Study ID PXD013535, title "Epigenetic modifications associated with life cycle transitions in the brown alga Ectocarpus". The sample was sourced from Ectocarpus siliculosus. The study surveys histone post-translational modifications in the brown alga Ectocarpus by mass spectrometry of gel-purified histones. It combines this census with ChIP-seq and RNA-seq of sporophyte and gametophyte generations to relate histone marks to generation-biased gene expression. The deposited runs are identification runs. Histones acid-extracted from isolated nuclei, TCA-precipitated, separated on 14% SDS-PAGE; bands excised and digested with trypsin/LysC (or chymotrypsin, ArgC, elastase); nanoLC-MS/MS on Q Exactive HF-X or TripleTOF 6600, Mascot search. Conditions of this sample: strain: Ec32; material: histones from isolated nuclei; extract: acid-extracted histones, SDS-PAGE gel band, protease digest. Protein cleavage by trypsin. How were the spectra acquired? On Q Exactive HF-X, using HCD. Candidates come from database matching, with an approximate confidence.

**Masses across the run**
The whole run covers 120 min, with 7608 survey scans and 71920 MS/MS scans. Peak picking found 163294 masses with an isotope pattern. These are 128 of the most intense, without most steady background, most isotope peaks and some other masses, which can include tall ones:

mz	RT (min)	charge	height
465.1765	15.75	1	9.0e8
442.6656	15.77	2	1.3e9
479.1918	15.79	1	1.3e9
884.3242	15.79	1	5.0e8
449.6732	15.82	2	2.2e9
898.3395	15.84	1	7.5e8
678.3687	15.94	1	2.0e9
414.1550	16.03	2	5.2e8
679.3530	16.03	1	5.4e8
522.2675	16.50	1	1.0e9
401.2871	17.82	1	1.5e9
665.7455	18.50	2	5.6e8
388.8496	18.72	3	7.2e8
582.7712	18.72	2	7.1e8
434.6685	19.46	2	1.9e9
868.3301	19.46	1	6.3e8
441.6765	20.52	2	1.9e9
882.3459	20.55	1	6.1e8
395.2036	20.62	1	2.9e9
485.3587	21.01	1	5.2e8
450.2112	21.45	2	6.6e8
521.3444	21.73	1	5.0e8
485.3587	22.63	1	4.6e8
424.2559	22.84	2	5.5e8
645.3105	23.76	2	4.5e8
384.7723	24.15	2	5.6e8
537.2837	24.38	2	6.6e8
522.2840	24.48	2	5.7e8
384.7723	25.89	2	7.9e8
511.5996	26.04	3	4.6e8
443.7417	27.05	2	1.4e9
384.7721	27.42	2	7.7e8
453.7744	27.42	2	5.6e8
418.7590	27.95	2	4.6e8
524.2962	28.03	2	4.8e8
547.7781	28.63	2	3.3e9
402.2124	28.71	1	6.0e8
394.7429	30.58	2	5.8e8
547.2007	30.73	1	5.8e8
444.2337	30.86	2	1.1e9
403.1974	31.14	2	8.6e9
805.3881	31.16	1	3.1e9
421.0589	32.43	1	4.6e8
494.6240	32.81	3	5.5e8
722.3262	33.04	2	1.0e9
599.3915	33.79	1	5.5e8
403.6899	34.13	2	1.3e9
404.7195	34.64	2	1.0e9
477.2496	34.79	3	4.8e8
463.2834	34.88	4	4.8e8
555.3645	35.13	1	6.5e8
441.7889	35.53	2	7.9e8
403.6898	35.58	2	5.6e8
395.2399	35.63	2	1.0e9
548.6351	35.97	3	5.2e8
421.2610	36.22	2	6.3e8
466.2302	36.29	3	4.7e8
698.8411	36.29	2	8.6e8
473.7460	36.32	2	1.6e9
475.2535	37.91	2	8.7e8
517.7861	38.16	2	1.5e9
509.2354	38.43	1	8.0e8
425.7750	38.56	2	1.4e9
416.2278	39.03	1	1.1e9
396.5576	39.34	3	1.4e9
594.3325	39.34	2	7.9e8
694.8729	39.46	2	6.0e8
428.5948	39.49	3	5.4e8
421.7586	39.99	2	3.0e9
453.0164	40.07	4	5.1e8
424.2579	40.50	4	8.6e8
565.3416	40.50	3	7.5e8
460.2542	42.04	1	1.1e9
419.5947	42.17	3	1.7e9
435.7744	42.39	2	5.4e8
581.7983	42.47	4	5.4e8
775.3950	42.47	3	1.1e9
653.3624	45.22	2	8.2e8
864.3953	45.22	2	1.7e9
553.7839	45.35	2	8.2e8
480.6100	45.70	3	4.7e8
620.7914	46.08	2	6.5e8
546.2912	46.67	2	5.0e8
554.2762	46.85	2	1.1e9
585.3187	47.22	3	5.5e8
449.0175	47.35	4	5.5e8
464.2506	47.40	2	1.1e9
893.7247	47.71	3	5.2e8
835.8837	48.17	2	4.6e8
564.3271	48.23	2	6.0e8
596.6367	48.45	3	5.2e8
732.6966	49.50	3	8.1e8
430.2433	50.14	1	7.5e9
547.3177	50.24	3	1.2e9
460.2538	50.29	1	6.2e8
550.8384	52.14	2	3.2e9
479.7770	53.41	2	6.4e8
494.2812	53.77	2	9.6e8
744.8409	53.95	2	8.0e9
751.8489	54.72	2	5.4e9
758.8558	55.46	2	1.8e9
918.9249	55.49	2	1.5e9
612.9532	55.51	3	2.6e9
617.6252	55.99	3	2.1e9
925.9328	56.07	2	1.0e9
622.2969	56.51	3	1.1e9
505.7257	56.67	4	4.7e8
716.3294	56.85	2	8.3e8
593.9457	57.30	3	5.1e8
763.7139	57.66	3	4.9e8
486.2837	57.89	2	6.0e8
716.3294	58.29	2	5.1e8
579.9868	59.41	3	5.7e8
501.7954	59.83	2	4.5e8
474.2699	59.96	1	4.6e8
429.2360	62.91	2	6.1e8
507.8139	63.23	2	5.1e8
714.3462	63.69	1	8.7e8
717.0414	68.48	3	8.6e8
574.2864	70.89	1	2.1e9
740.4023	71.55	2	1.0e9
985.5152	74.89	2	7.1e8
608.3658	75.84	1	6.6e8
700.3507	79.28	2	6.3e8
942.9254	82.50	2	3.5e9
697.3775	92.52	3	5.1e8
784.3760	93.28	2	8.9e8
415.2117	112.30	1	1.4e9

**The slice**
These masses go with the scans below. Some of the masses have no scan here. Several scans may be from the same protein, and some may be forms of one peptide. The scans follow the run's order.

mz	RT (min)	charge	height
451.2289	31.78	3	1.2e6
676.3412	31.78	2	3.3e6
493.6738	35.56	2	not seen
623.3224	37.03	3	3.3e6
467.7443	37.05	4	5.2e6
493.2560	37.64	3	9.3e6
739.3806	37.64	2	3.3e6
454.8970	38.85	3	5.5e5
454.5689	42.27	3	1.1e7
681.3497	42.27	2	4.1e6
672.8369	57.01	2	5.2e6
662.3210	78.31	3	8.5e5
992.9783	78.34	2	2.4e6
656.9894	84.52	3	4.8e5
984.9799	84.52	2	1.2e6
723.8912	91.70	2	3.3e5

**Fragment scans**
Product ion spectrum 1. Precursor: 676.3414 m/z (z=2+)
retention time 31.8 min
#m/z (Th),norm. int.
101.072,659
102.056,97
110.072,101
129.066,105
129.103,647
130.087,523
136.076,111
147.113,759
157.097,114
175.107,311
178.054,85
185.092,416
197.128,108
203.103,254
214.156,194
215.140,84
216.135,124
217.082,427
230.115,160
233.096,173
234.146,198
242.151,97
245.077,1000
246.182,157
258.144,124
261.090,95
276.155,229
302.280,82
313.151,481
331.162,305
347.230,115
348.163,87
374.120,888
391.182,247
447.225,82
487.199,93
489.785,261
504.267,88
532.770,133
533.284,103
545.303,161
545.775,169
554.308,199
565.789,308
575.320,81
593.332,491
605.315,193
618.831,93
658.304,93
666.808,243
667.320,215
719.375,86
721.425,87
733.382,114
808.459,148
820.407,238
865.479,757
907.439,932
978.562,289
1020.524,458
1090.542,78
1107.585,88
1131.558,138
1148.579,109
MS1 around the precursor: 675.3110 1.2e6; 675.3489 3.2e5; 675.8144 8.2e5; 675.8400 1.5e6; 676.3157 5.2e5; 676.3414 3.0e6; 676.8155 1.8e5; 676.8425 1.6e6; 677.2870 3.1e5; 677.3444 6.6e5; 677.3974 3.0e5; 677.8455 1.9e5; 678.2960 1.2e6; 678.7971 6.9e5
Explained peaks:
ion	m/z
y1+	147.113
y2+	246.182
y5+	593.332
y6+	721.425
y7+	808.459
y8+	865.479
y9+	978.562
y9++	489.785
y10++	554.308
y11++	618.831
b2+	245.077
b3+	374.120
y1-H2O+	129.103
y1-NH3+	130.087
y5-H2O+	575.320
y10-H2O++	545.303
a2+	217.082
internal-PS-CO	157.097
internal-PS	185.092
internal-SK	216.135
internal-LGS	258.144
internal-PSYV	447.225
Imm-E	102.056
Imm-Y	136.076
Potential peptides: {"DEELGSKPSYVK": 0.99}
Source protein: peptidylprolyl isomerase (Esi_0074_0004, D8LSI0)

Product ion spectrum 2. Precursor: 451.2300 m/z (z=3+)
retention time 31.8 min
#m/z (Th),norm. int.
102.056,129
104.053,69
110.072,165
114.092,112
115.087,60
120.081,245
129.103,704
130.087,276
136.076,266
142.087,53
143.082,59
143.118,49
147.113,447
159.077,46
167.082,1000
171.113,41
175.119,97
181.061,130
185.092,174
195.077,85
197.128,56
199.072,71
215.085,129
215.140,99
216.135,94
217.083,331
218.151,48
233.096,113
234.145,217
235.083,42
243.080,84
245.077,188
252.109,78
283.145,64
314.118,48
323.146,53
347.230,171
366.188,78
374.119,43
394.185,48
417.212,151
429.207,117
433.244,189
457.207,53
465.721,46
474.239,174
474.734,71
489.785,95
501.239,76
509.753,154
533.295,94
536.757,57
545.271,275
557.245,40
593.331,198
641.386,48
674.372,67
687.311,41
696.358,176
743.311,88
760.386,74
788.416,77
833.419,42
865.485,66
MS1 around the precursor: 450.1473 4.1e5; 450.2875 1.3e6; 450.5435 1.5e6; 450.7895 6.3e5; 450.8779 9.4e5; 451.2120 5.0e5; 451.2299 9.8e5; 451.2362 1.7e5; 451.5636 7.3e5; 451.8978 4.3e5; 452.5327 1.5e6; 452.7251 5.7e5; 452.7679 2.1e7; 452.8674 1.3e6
Same neutral mass as scan 1, in a different charge state and at about the same time. The peaks in common include that scan's b2+, b3+, y1+, y5+, y8+ and y9++.
Explained peaks:
ion	m/z
y1+	147.113
y5+	593.331
y8+	865.485
y8++	433.244
y9++	489.785
b2+	245.077
b3+	374.119
y1-H2O+	129.103
y1-NH3+	130.087
a2+	217.083
Imm-E	102.056
Imm-Y	136.076
Potential peptides: {"DEELGSKPSYVK": 0.85}
Source protein: peptidylprolyl isomerase (Esi_0074_0004, D8LSI0)

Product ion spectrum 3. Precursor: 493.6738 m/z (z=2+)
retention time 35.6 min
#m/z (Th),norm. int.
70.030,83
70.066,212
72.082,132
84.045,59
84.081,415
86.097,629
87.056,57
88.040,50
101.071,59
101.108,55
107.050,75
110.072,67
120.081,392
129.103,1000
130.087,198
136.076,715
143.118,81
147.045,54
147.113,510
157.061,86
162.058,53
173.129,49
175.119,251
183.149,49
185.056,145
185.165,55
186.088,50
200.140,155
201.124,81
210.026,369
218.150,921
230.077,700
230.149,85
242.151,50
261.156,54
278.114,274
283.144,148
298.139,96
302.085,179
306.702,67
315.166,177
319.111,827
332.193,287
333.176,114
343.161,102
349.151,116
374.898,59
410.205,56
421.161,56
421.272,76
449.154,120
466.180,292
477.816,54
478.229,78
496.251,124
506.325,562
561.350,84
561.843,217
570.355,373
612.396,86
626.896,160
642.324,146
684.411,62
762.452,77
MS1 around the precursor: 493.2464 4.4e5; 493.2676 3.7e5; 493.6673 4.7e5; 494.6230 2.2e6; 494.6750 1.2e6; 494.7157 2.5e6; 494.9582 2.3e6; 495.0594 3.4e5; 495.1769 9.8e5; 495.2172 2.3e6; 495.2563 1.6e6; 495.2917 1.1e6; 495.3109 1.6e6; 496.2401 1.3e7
Explained peaks: none made
Potential peptides: unidentified

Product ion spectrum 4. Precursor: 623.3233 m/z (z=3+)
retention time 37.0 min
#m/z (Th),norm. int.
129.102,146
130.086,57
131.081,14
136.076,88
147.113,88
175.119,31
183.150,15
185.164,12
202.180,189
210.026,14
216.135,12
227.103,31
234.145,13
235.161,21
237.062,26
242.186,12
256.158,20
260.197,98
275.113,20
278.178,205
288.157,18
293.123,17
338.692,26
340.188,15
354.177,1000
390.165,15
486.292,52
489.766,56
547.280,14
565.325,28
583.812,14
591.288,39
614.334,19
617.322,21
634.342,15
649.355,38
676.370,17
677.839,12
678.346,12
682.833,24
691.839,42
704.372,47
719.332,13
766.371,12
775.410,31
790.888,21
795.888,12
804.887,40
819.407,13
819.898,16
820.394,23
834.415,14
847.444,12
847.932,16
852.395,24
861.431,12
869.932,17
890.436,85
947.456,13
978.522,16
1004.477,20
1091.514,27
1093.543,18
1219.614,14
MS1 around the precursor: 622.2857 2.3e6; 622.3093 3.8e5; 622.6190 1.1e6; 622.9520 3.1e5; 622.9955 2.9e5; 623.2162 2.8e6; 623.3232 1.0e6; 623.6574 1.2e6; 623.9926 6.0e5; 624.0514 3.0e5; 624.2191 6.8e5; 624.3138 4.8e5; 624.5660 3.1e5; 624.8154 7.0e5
Explained peaks:
ion	m/z
y1+	147.113
y2+	260.197
y4+	486.292
y5+	649.355
y9+	978.522
y9++	489.766
y10+	1093.543
y10++	547.280
b5+	591.288
b6+	704.372
b7+	775.410
b8+	890.436
b9+	947.456
b10+	1004.477
b11+	1091.514
b12+	1219.614
b13++	691.839
b15++	804.887
b16++	861.431
y1-H2O+	129.102
y1-NH3+	130.086
y2-H2O+	242.186
b13-H2O++	682.833
b15-H2O++	795.888
precursor-H2O+++	617.322
internal-PEI	340.188
internal-YPE	390.165
Imm-Y	136.076
Potential peptides: {"AYREALADGGSKYPEIK": 0.99}
Source protein: Serine hydroxymethyltransferase (SHMT2, D8LUA3)

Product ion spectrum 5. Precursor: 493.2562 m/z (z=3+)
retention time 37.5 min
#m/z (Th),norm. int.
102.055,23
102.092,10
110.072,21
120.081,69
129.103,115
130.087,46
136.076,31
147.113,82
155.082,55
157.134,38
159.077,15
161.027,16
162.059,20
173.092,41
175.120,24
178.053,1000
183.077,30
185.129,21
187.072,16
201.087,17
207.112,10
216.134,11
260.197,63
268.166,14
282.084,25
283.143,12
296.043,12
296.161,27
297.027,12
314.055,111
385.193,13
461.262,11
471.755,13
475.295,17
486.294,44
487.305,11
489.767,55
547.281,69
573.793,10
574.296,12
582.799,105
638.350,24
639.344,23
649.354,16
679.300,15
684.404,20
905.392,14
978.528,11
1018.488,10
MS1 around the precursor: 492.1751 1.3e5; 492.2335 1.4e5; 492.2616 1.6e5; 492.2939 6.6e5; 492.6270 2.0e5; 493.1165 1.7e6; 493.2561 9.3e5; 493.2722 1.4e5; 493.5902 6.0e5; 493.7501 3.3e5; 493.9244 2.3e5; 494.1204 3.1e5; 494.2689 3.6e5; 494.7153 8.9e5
Compared with scan 4, this peptide measures about 390.20 Da lighter. Shared peaks include scan 4's y1+, y2+, y4+, y5+, y9+, y9++ and y10++. Shifted by that mass: scan 4's b5+ to 201.087 (b2+ here).
Explained peaks:
ion	m/z
y1+	147.113
y2+	260.197
y4+	486.294
y5+	649.354
y9+	978.528
y9++	489.767
y10++	547.281
y11++	582.799
y12++	639.344
b2+	201.087
y1-H2O+	129.103
y1-NH3+	130.087
y11-H2O++	573.793
b2-H2O+	183.077
b3-H2O+	296.161
a1+	102.055
a2+	173.092
Imm-Y	136.076
y11-H2O++ isotope	574.296
Potential peptides: {"EALADGGSKYPEIK": 0.99}
Source protein: Serine hydroxymethyltransferase (SHMT2, D8LUA3)

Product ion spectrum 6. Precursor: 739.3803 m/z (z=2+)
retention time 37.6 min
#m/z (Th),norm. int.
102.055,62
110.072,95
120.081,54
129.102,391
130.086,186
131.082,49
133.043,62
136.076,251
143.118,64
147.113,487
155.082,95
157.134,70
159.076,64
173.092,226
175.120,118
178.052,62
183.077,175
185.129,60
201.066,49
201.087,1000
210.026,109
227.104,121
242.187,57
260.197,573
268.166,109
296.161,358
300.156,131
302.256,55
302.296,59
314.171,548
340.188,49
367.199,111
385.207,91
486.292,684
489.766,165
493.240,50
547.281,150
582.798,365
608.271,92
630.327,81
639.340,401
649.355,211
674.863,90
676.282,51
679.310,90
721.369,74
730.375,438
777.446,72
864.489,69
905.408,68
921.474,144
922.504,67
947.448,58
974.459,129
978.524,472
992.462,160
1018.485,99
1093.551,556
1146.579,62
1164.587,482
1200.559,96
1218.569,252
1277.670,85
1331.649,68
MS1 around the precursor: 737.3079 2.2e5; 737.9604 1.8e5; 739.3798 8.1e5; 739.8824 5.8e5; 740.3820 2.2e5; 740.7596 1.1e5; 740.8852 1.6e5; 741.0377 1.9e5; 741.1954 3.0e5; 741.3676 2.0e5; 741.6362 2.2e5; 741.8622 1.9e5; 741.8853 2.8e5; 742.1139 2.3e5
The same neutral mass as scan 5, in a different charge state and at about the same time. Shared peaks include scan 5's y2+, y4+, y5+, y9+, y9++, y10++, y11++ and y12++.
Explained peaks:
ion	m/z
y1+	147.113
y2+	260.197
y4+	486.292
y5+	649.355
y6+	777.446
y7+	864.489
y9+	978.524
y9++	489.766
y10+	1093.551
y10++	547.281
y11+	1164.587
y11++	582.798
y12+	1277.670
y12++	639.340
y13++	674.863
b2+	201.087
b3+	314.171
b4+	385.207
b10+	992.462
b12+	1218.569
b13+	1331.649
y1-H2O+	129.102
y1-NH3+	130.086
y2-H2O+	242.187
y11-H2O+	1146.579
b2-H2O+	183.077
b3-H2O+	296.161
b4-H2O+	367.199
b10-H2O+	974.459
b12-H2O+	1200.559
a1+	102.055
a2+	173.092
precursor-H2O++	730.375
internal-AL-CO	157.134
internal-AL	185.129
internal-PE	227.104
internal-LAD	300.156
internal-PEI	340.188
Imm-Y	136.076
Potential peptides: {"EALADGGSKYPEIK": 0.99}
Source protein: Serine hydroxymethyltransferase (SHMT2, D8LUA3)

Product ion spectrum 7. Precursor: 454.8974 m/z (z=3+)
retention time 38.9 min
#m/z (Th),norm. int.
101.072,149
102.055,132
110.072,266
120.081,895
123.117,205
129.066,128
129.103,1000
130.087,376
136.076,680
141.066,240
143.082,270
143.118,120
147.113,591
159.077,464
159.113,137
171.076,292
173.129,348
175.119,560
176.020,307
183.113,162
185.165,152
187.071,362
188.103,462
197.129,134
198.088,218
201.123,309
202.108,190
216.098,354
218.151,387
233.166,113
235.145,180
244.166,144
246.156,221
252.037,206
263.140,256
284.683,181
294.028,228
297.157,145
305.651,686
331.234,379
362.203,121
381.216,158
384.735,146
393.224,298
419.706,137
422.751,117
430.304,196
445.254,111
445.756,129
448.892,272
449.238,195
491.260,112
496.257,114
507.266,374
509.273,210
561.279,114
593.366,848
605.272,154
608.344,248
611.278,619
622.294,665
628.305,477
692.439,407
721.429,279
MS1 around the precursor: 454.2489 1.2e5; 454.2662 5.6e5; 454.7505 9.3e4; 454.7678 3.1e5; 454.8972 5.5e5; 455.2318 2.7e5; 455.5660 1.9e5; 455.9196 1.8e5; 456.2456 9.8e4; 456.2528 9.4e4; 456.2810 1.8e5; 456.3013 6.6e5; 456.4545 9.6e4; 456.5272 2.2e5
Explained peaks:
ion	m/z
y1+	175.119
y2+	246.156
y3+	393.224
y4+	507.266
y5+	622.294
b5+	628.305
y5-NH3+	605.272
b5-NH3+	611.278
b5-H2O++	305.651
b7-H2O++	419.706
a1+	101.072
precursor-H2O+++	448.892
Imm-F	120.081
Potential peptides: {"QLRDDIN(+0.98)NFAR": 0.98}
Source protein: Serine hydroxymethyltransferase (SHMT2, D8LUA3)

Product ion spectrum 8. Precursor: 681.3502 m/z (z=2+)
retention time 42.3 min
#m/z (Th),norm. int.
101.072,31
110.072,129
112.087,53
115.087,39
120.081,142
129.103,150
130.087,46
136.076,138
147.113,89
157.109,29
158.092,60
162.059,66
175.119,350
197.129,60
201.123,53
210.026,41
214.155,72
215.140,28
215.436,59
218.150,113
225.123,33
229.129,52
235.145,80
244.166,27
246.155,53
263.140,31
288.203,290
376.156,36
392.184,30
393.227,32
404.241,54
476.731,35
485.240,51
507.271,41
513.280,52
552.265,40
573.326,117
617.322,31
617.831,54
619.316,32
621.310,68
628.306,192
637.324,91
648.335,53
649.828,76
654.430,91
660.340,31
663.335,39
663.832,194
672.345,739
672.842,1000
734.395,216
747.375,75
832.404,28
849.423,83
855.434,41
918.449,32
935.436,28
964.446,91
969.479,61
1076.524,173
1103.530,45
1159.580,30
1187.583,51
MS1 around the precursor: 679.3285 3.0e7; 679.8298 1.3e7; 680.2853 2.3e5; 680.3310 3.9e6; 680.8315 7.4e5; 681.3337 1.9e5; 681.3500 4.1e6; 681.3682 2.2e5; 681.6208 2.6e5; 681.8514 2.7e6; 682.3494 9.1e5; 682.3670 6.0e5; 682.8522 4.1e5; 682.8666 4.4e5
Relative to scan 7, the neutral mass is about 0.98 Da lighter. Shared peaks include that scan's b5+, y1+, y2+, y3+ and y4+. Moved by the same mass: scan 7's y5+ to 621.310.
Explained peaks:
ion	m/z
y1+	175.119
y2+	246.155
y3+	393.227
y4+	507.271
y5+	621.310
y6+	734.395
y7+	849.423
y8+	964.446
y10++	617.322
b4+	513.280
b5+	628.306
b7+	855.434
b8+	969.479
b8++	485.240
b10+	1187.583
y1-H2O+	157.109
y1-NH3+	158.092
y2-NH3+	229.129
y7-NH3+	832.404
y9-NH3+	1103.530
y9-NH3++	552.265
b2-NH3+	225.123
b8-NH3++	476.731
a1+	101.072
a2+	214.155
precursor-H2O++	672.345
precursor-NH3++	672.842
Imm-R-NH3	112.087
Imm-F	120.081
Potential peptides: {"QLRDDINNFAR": 0.99}
Source protein: Serine hydroxymethyltransferase (SHMT2, D8LUA3)

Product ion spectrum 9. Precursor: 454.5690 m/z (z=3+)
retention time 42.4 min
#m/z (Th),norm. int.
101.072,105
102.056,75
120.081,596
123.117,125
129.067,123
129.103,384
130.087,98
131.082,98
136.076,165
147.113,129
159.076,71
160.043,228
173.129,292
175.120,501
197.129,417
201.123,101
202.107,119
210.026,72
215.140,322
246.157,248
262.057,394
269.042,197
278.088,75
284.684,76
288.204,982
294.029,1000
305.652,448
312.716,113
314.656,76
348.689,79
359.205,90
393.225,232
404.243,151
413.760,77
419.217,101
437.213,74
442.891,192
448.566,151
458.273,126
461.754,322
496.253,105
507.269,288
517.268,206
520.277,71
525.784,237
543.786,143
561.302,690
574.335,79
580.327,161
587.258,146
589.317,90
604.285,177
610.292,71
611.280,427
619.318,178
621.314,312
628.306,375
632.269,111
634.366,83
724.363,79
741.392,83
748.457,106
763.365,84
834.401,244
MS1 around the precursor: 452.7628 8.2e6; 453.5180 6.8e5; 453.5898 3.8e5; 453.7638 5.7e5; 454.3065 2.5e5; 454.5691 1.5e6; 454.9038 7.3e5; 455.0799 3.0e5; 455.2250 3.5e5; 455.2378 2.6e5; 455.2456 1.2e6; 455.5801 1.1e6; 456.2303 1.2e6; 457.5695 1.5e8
Same neutral mass as scan 8, in a different charge state and at about the same time. The peaks in common include scan 8's b5+, y1+, y2+, y3+, y4+ and y5+.
Explained peaks:
ion	m/z
y1+	175.120
y2+	246.157
y3+	393.225
y4+	507.269
y5+	621.314
b5+	628.306
b5++	314.656
b6+	741.392
y5-NH3+	604.285
b4-NH3+	496.253
b5-H2O+	610.292
b5-NH3+	611.280
b5-H2O++	305.652
b6-NH3+	724.363
b7-H2O++	419.217
a1+	101.072
precursor-H2O+++	448.566
Imm-F	120.081
Potential peptides: {"QLRDDINNFAR": 0.99}
Source protein: Serine hydroxymethyltransferase (SHMT2, D8LUA3)

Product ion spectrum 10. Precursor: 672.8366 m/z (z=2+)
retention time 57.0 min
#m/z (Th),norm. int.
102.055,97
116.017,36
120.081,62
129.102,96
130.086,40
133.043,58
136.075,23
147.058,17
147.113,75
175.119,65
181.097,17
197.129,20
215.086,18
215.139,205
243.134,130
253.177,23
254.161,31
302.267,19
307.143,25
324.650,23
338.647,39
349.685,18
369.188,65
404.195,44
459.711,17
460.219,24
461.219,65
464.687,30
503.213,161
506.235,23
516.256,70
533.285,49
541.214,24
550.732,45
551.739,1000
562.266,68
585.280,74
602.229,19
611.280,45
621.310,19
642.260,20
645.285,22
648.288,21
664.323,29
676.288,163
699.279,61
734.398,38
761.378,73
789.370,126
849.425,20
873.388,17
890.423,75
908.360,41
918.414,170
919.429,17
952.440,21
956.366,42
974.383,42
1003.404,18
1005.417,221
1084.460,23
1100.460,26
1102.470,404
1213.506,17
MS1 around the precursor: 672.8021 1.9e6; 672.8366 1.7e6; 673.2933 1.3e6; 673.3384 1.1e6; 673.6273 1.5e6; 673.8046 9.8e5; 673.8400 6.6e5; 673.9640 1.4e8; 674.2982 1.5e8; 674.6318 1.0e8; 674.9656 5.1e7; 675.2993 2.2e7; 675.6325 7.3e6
Compared with scan 9, this peptide measures about 17.03 Da lighter. Recurring here: that scan's y1+ and y5+. Shifted by that mass: that scan's b5+ to 611.280.
Explained peaks:
ion	m/z
y1+	175.119
y5+	621.310
y6+	734.398
y7+	849.425
b5+	611.280
b8+	952.440
a2+	197.129
precursor-NH3++	664.323
Imm-F	120.081
Potential peptides: {"(-17.03)-QLRDDINNFAR": 0.90}
Source protein: Serine hydroxymethyltransferase (SHMT2, D8LUA3)

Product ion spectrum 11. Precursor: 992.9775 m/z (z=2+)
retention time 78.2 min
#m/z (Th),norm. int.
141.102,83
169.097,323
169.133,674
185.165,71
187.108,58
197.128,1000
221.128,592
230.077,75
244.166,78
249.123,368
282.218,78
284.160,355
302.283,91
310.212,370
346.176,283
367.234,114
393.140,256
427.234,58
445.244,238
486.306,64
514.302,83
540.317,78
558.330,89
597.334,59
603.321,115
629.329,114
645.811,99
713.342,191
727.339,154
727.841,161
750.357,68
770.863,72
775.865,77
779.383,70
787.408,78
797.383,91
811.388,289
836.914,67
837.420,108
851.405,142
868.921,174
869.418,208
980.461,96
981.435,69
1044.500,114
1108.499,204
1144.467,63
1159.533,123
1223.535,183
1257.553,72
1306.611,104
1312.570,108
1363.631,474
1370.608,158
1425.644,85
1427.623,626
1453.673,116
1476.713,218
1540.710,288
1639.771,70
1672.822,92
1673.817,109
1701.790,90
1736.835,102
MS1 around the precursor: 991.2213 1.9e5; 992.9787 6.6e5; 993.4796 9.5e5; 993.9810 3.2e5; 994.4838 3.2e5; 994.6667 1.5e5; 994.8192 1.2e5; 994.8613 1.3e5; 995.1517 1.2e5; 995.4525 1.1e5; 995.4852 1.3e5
Explained peaks:
ion	m/z
y2+	187.108
y3+	284.160
y5+	603.321
y6+	750.357
y7+	851.405
y8+	980.461
y9+	1108.499
y10+	1223.535
y11+	1370.608
y12+	1427.623
y13+	1540.710
y13++	770.863
y14+	1639.771
y15+	1736.835
y15++	868.921
b2+	249.123
b3+	346.176
b4+	445.244
b5+	558.330
b14+	1701.790
y2-H2O+	169.097
y7-CH4SO+	787.408
y10-CH4SO+	1159.533
y11-CH4SO+	1306.611
y12-CH4SO+	1363.631
y13-CH4SO+	1476.713
y14-H2O++	811.388
y15-CH4SO+	1672.822
y15-CH4SO++	836.914
b4-H2O+	427.234
b5-H2O+	540.317
b6-H2O+	597.334
a2+	221.128
internal-PV-CO	169.133
internal-PV	197.128
internal-PVI	310.212
internal-PVIG	367.234
internal-PVIGF	514.302
internal-PVIGFD	629.329
y15-CH4SO++ isotope	837.420
y15++ isotope	869.418
y15-CH4SO+ isotope	1673.817
Potential peptides: {"TFPVIGFDQETM(+15.99)RYPAP": 0.99}
Source protein: Serine hydroxymethyltransferase (SHMT2, D8LUA3)

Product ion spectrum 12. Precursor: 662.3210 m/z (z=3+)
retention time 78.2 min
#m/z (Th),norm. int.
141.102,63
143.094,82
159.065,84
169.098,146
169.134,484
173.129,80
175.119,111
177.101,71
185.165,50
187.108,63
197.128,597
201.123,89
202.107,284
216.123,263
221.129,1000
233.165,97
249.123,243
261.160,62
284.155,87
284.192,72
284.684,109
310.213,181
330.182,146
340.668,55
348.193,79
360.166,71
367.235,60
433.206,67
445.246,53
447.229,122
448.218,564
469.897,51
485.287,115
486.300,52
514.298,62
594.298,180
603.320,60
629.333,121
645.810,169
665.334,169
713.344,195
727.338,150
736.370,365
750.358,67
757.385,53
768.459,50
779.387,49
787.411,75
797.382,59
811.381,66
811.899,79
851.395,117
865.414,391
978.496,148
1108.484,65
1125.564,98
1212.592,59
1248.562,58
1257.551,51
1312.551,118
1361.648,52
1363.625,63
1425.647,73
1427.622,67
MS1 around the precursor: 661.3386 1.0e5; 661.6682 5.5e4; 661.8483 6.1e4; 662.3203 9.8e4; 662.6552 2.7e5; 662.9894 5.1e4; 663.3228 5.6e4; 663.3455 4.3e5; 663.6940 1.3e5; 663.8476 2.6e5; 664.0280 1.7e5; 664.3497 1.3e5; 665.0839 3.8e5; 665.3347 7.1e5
The same neutral mass as scan 11, at another charge and at about the same time. Recurring here: that scan's b2+, b4+, y2+, y3+, y5+, y6+, y7+ and y12+.
Explained peaks:
ion	m/z
y2+	187.108
y3+	284.155
y4+	447.229
y5+	603.320
y6+	750.358
y7+	851.395
y12+	1427.622
b2+	249.123
b4+	445.246
y2-H2O+	169.098
y7-CH4SO+	787.411
y12-CH4SO+	1363.625
y14-H2O++	811.381
a2+	221.129
internal-PVI	310.213
internal-PVIG	367.235
internal-IGFD	433.206
internal-PVIGF	514.298
Potential peptides: {"TFPVIGFDQETM(+15.99)RYPAP": 0.99}
Source protein: Serine hydroxymethyltransferase (SHMT2, D8LUA3)

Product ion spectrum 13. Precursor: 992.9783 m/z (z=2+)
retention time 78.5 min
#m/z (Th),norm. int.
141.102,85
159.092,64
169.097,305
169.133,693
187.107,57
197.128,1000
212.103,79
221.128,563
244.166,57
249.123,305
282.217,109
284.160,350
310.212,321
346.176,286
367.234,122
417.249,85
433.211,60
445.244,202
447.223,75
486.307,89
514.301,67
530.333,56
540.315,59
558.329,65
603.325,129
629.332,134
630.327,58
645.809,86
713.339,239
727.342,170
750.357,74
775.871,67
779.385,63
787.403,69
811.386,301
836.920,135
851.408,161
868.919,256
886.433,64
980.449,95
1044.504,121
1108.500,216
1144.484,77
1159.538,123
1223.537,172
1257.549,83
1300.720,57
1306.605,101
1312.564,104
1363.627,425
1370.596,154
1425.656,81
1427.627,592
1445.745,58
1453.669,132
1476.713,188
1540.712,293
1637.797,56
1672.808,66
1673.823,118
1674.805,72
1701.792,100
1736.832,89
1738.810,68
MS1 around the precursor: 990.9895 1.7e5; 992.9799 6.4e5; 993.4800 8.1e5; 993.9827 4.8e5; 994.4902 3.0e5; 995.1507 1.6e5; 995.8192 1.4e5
The same neutral mass as scan 12, in a different charge state and at about the same time. The peaks in common include that scan's b4+, y2+, y3+, y4+, y5+, y6+, y7+ and y12+.
Explained peaks:
ion	m/z
y2+	187.107
y3+	284.160
y4+	447.223
y5+	603.325
y6+	750.357
y7+	851.408
y8+	980.449
y9+	1108.500
y10+	1223.537
y11+	1370.596
y12+	1427.627
y13+	1540.712
y15+	1736.832
y15++	868.919
b2+	249.123
b3+	346.176
b4+	445.244
b5+	558.329
b14+	1701.792
y2-H2O+	169.097
y9-CH4SO+	1044.504
y10-CH4SO+	1159.538
y11-CH4SO+	1306.605
y12-CH4SO+	1363.627
y13-CH4SO+	1476.713
y14-H2O++	811.386
y15-CH4SO++	836.920
b5-H2O+	540.315
b14-CH4SO+	1637.797
a2+	221.128
a4+	417.249
a5+	530.333
internal-PV-CO	169.133
internal-PV	197.128
internal-PVI	310.212
internal-PVIG	367.234
internal-IGFD	433.211
internal-PVIGF	514.301
internal-PVIGFD	629.332
Potential peptides: {"TFPVIGFDQETM(+15.99)RYPAP": 0.99}
Source protein: Serine hydroxymethyltransferase (SHMT2, D8LUA3)

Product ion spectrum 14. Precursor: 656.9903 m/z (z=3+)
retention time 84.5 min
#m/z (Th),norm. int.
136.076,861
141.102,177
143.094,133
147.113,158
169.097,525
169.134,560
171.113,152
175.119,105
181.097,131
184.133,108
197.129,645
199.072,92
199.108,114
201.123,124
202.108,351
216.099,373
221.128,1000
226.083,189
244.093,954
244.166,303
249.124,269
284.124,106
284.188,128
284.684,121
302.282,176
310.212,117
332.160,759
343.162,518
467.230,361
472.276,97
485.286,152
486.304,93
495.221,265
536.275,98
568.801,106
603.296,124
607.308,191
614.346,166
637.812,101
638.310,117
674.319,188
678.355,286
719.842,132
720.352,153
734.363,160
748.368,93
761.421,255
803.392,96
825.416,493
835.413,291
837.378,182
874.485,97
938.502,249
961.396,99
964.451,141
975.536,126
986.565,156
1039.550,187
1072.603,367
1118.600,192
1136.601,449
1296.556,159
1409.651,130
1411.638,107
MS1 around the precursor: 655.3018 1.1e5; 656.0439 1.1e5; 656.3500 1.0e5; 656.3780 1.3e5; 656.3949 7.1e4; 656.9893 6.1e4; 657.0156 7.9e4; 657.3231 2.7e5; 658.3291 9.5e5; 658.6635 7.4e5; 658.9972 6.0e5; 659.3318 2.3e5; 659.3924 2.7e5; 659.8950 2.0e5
Compared with scan 11, this peptide measures about 15.99 Da lighter. Recurring here: scan 11's b2+. Moved by the same mass: that scan's y6+ to 734.363, y7+ to 835.413, y8+ to 964.451, y12+ to 1411.638.
Explained peaks:
ion	m/z
y6+	734.363
y7+	835.413
y8+	964.451
y12+	1411.638
b2+	249.124
y2-H2O+	169.097
y14-H2O++	803.392
a2+	221.128
Imm-Y	136.076
Potential peptides: {"TFPVIGFDQETMRYPAP": 0.90}
Source protein: Serine hydroxymethyltransferase (SHMT2, D8LUA3)

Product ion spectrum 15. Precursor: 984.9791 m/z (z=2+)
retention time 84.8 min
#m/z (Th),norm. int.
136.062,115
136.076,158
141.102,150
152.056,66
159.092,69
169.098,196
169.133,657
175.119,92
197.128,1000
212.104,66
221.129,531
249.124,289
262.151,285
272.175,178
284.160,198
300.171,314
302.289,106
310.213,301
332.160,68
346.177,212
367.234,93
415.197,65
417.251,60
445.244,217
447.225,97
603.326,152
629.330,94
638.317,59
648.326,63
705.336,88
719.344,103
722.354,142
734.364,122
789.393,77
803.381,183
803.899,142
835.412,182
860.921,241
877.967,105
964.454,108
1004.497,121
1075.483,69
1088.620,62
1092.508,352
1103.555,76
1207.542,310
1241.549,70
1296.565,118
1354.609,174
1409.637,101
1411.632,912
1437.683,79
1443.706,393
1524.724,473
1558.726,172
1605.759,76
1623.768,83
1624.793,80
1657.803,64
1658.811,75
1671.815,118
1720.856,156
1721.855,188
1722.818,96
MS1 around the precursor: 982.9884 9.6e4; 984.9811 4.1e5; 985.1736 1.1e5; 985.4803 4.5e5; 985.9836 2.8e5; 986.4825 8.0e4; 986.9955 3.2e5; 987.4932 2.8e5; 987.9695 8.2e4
The same neutral mass as scan 14, in a different charge state and at about the same time. Recurring here: that scan's b2+, y6+, y7+, y8+ and y12+.
Explained peaks:
ion	m/z
y3+	284.160
y4+	447.225
y5+	603.326
y6+	734.364
y7+	835.412
y8+	964.454
y9+	1092.508
y10+	1207.542
y11+	1354.609
y12+	1411.632
y13+	1524.724
y15++	860.921
b2+	249.124
b3+	346.177
b4+	445.244
y2-H2O+	169.098
y9-NH3+	1075.483
y14-H2O+	1605.759
a2+	221.129
a4+	417.251
internal-PV-CO	169.133
internal-PV	197.128
internal-PVI	310.213
internal-YPA	332.160
internal-PVIG	367.234
internal-PVIGFD	629.330
Imm-Y	136.076
Potential peptides: {"TFPVIGFDQETMRYPAP": 0.99}
Source protein: Serine hydroxymethyltransferase (SHMT2, D8LUA3)

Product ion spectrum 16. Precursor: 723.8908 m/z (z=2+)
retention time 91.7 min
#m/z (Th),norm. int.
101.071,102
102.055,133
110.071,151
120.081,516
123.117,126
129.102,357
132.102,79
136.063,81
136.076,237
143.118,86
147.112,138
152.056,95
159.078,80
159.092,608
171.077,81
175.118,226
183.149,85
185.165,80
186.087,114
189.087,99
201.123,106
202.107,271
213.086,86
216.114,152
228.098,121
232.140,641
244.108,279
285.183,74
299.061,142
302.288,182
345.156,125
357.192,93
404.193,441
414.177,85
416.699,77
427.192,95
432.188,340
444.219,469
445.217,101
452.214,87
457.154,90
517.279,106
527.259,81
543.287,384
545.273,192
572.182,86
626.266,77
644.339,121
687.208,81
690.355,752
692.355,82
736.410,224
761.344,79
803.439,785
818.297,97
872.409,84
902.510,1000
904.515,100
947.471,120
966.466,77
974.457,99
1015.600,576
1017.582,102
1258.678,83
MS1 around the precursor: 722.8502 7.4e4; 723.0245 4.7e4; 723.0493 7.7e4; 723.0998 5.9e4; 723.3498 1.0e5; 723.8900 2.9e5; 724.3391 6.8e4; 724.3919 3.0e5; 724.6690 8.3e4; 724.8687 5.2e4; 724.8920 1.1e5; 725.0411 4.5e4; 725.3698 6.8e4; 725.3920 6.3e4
Explained peaks:
ion	m/z
y1+	175.118
y2+	232.140
y4+	444.219
y5+	543.287
y6+	690.355
y7+	803.439
y8+	902.510
y9+	1015.600
b2+	189.087
b4+	432.188
b5+	545.273
b6+	644.339
y4-NH3+	427.192
b2-H2O+	171.077
b3-H2O+	228.098
b4-H2O+	414.177
b5-H2O+	527.259
a4+	404.193
a5+	517.279
internal-TG	159.078
internal-PD	213.086
internal-GW-CO	216.114
internal-GW	244.108
internal-TGW	345.156
internal-GWI	357.192
Imm-F	120.081
Imm-W	159.092
Potential peptides: {"STGWIVLFVPDGR": 0.99}
Source protein: Small ribosomal subunit protein mS29 (Esi_0264_0010, D8LJR3)

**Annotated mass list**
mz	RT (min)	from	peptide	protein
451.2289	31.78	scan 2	DEELGSKPSYVK	peptidylprolyl isomerase (D8LSI0)
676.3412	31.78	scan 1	DEELGSKPSYVK	peptidylprolyl isomerase (D8LSI0)
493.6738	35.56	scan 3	no label	-
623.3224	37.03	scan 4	AYREALADGGSKYPEIK	SHMT2
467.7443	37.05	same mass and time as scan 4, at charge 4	AYREALADGGSKYPEIK	SHMT2
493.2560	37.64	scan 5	EALADGGSKYPEIK	SHMT2
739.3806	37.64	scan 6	EALADGGSKYPEIK	SHMT2
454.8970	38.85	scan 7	QLRDDIN(+0.98)NFAR	SHMT2
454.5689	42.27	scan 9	QLRDDINNFAR	SHMT2
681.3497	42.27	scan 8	QLRDDINNFAR	SHMT2
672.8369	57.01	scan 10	(-17.03)-QLRDDINNFAR	SHMT2
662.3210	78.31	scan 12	TFPVIGFDQETM(+15.99)RYPAP	SHMT2
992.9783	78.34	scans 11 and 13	TFPVIGFDQETM(+15.99)RYPAP	SHMT2
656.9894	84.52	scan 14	TFPVIGFDQETMRYPAP	SHMT2
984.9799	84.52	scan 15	TFPVIGFDQETMRYPAP	SHMT2
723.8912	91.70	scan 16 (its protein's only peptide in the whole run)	STGWIVLFVPDGR	Small ribosomal subunit protein mS29 (D8LJR3) (rests on one peptide)

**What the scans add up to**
- Scans 4, 5, 6, 7, 8, 9, 10, 11, 12, 13, 14 and 15: 4 peptides of Serine hydroxymethyltransferase (SHMT2, D8LUA3). These scans cover residues 447-491 of its 491 residues.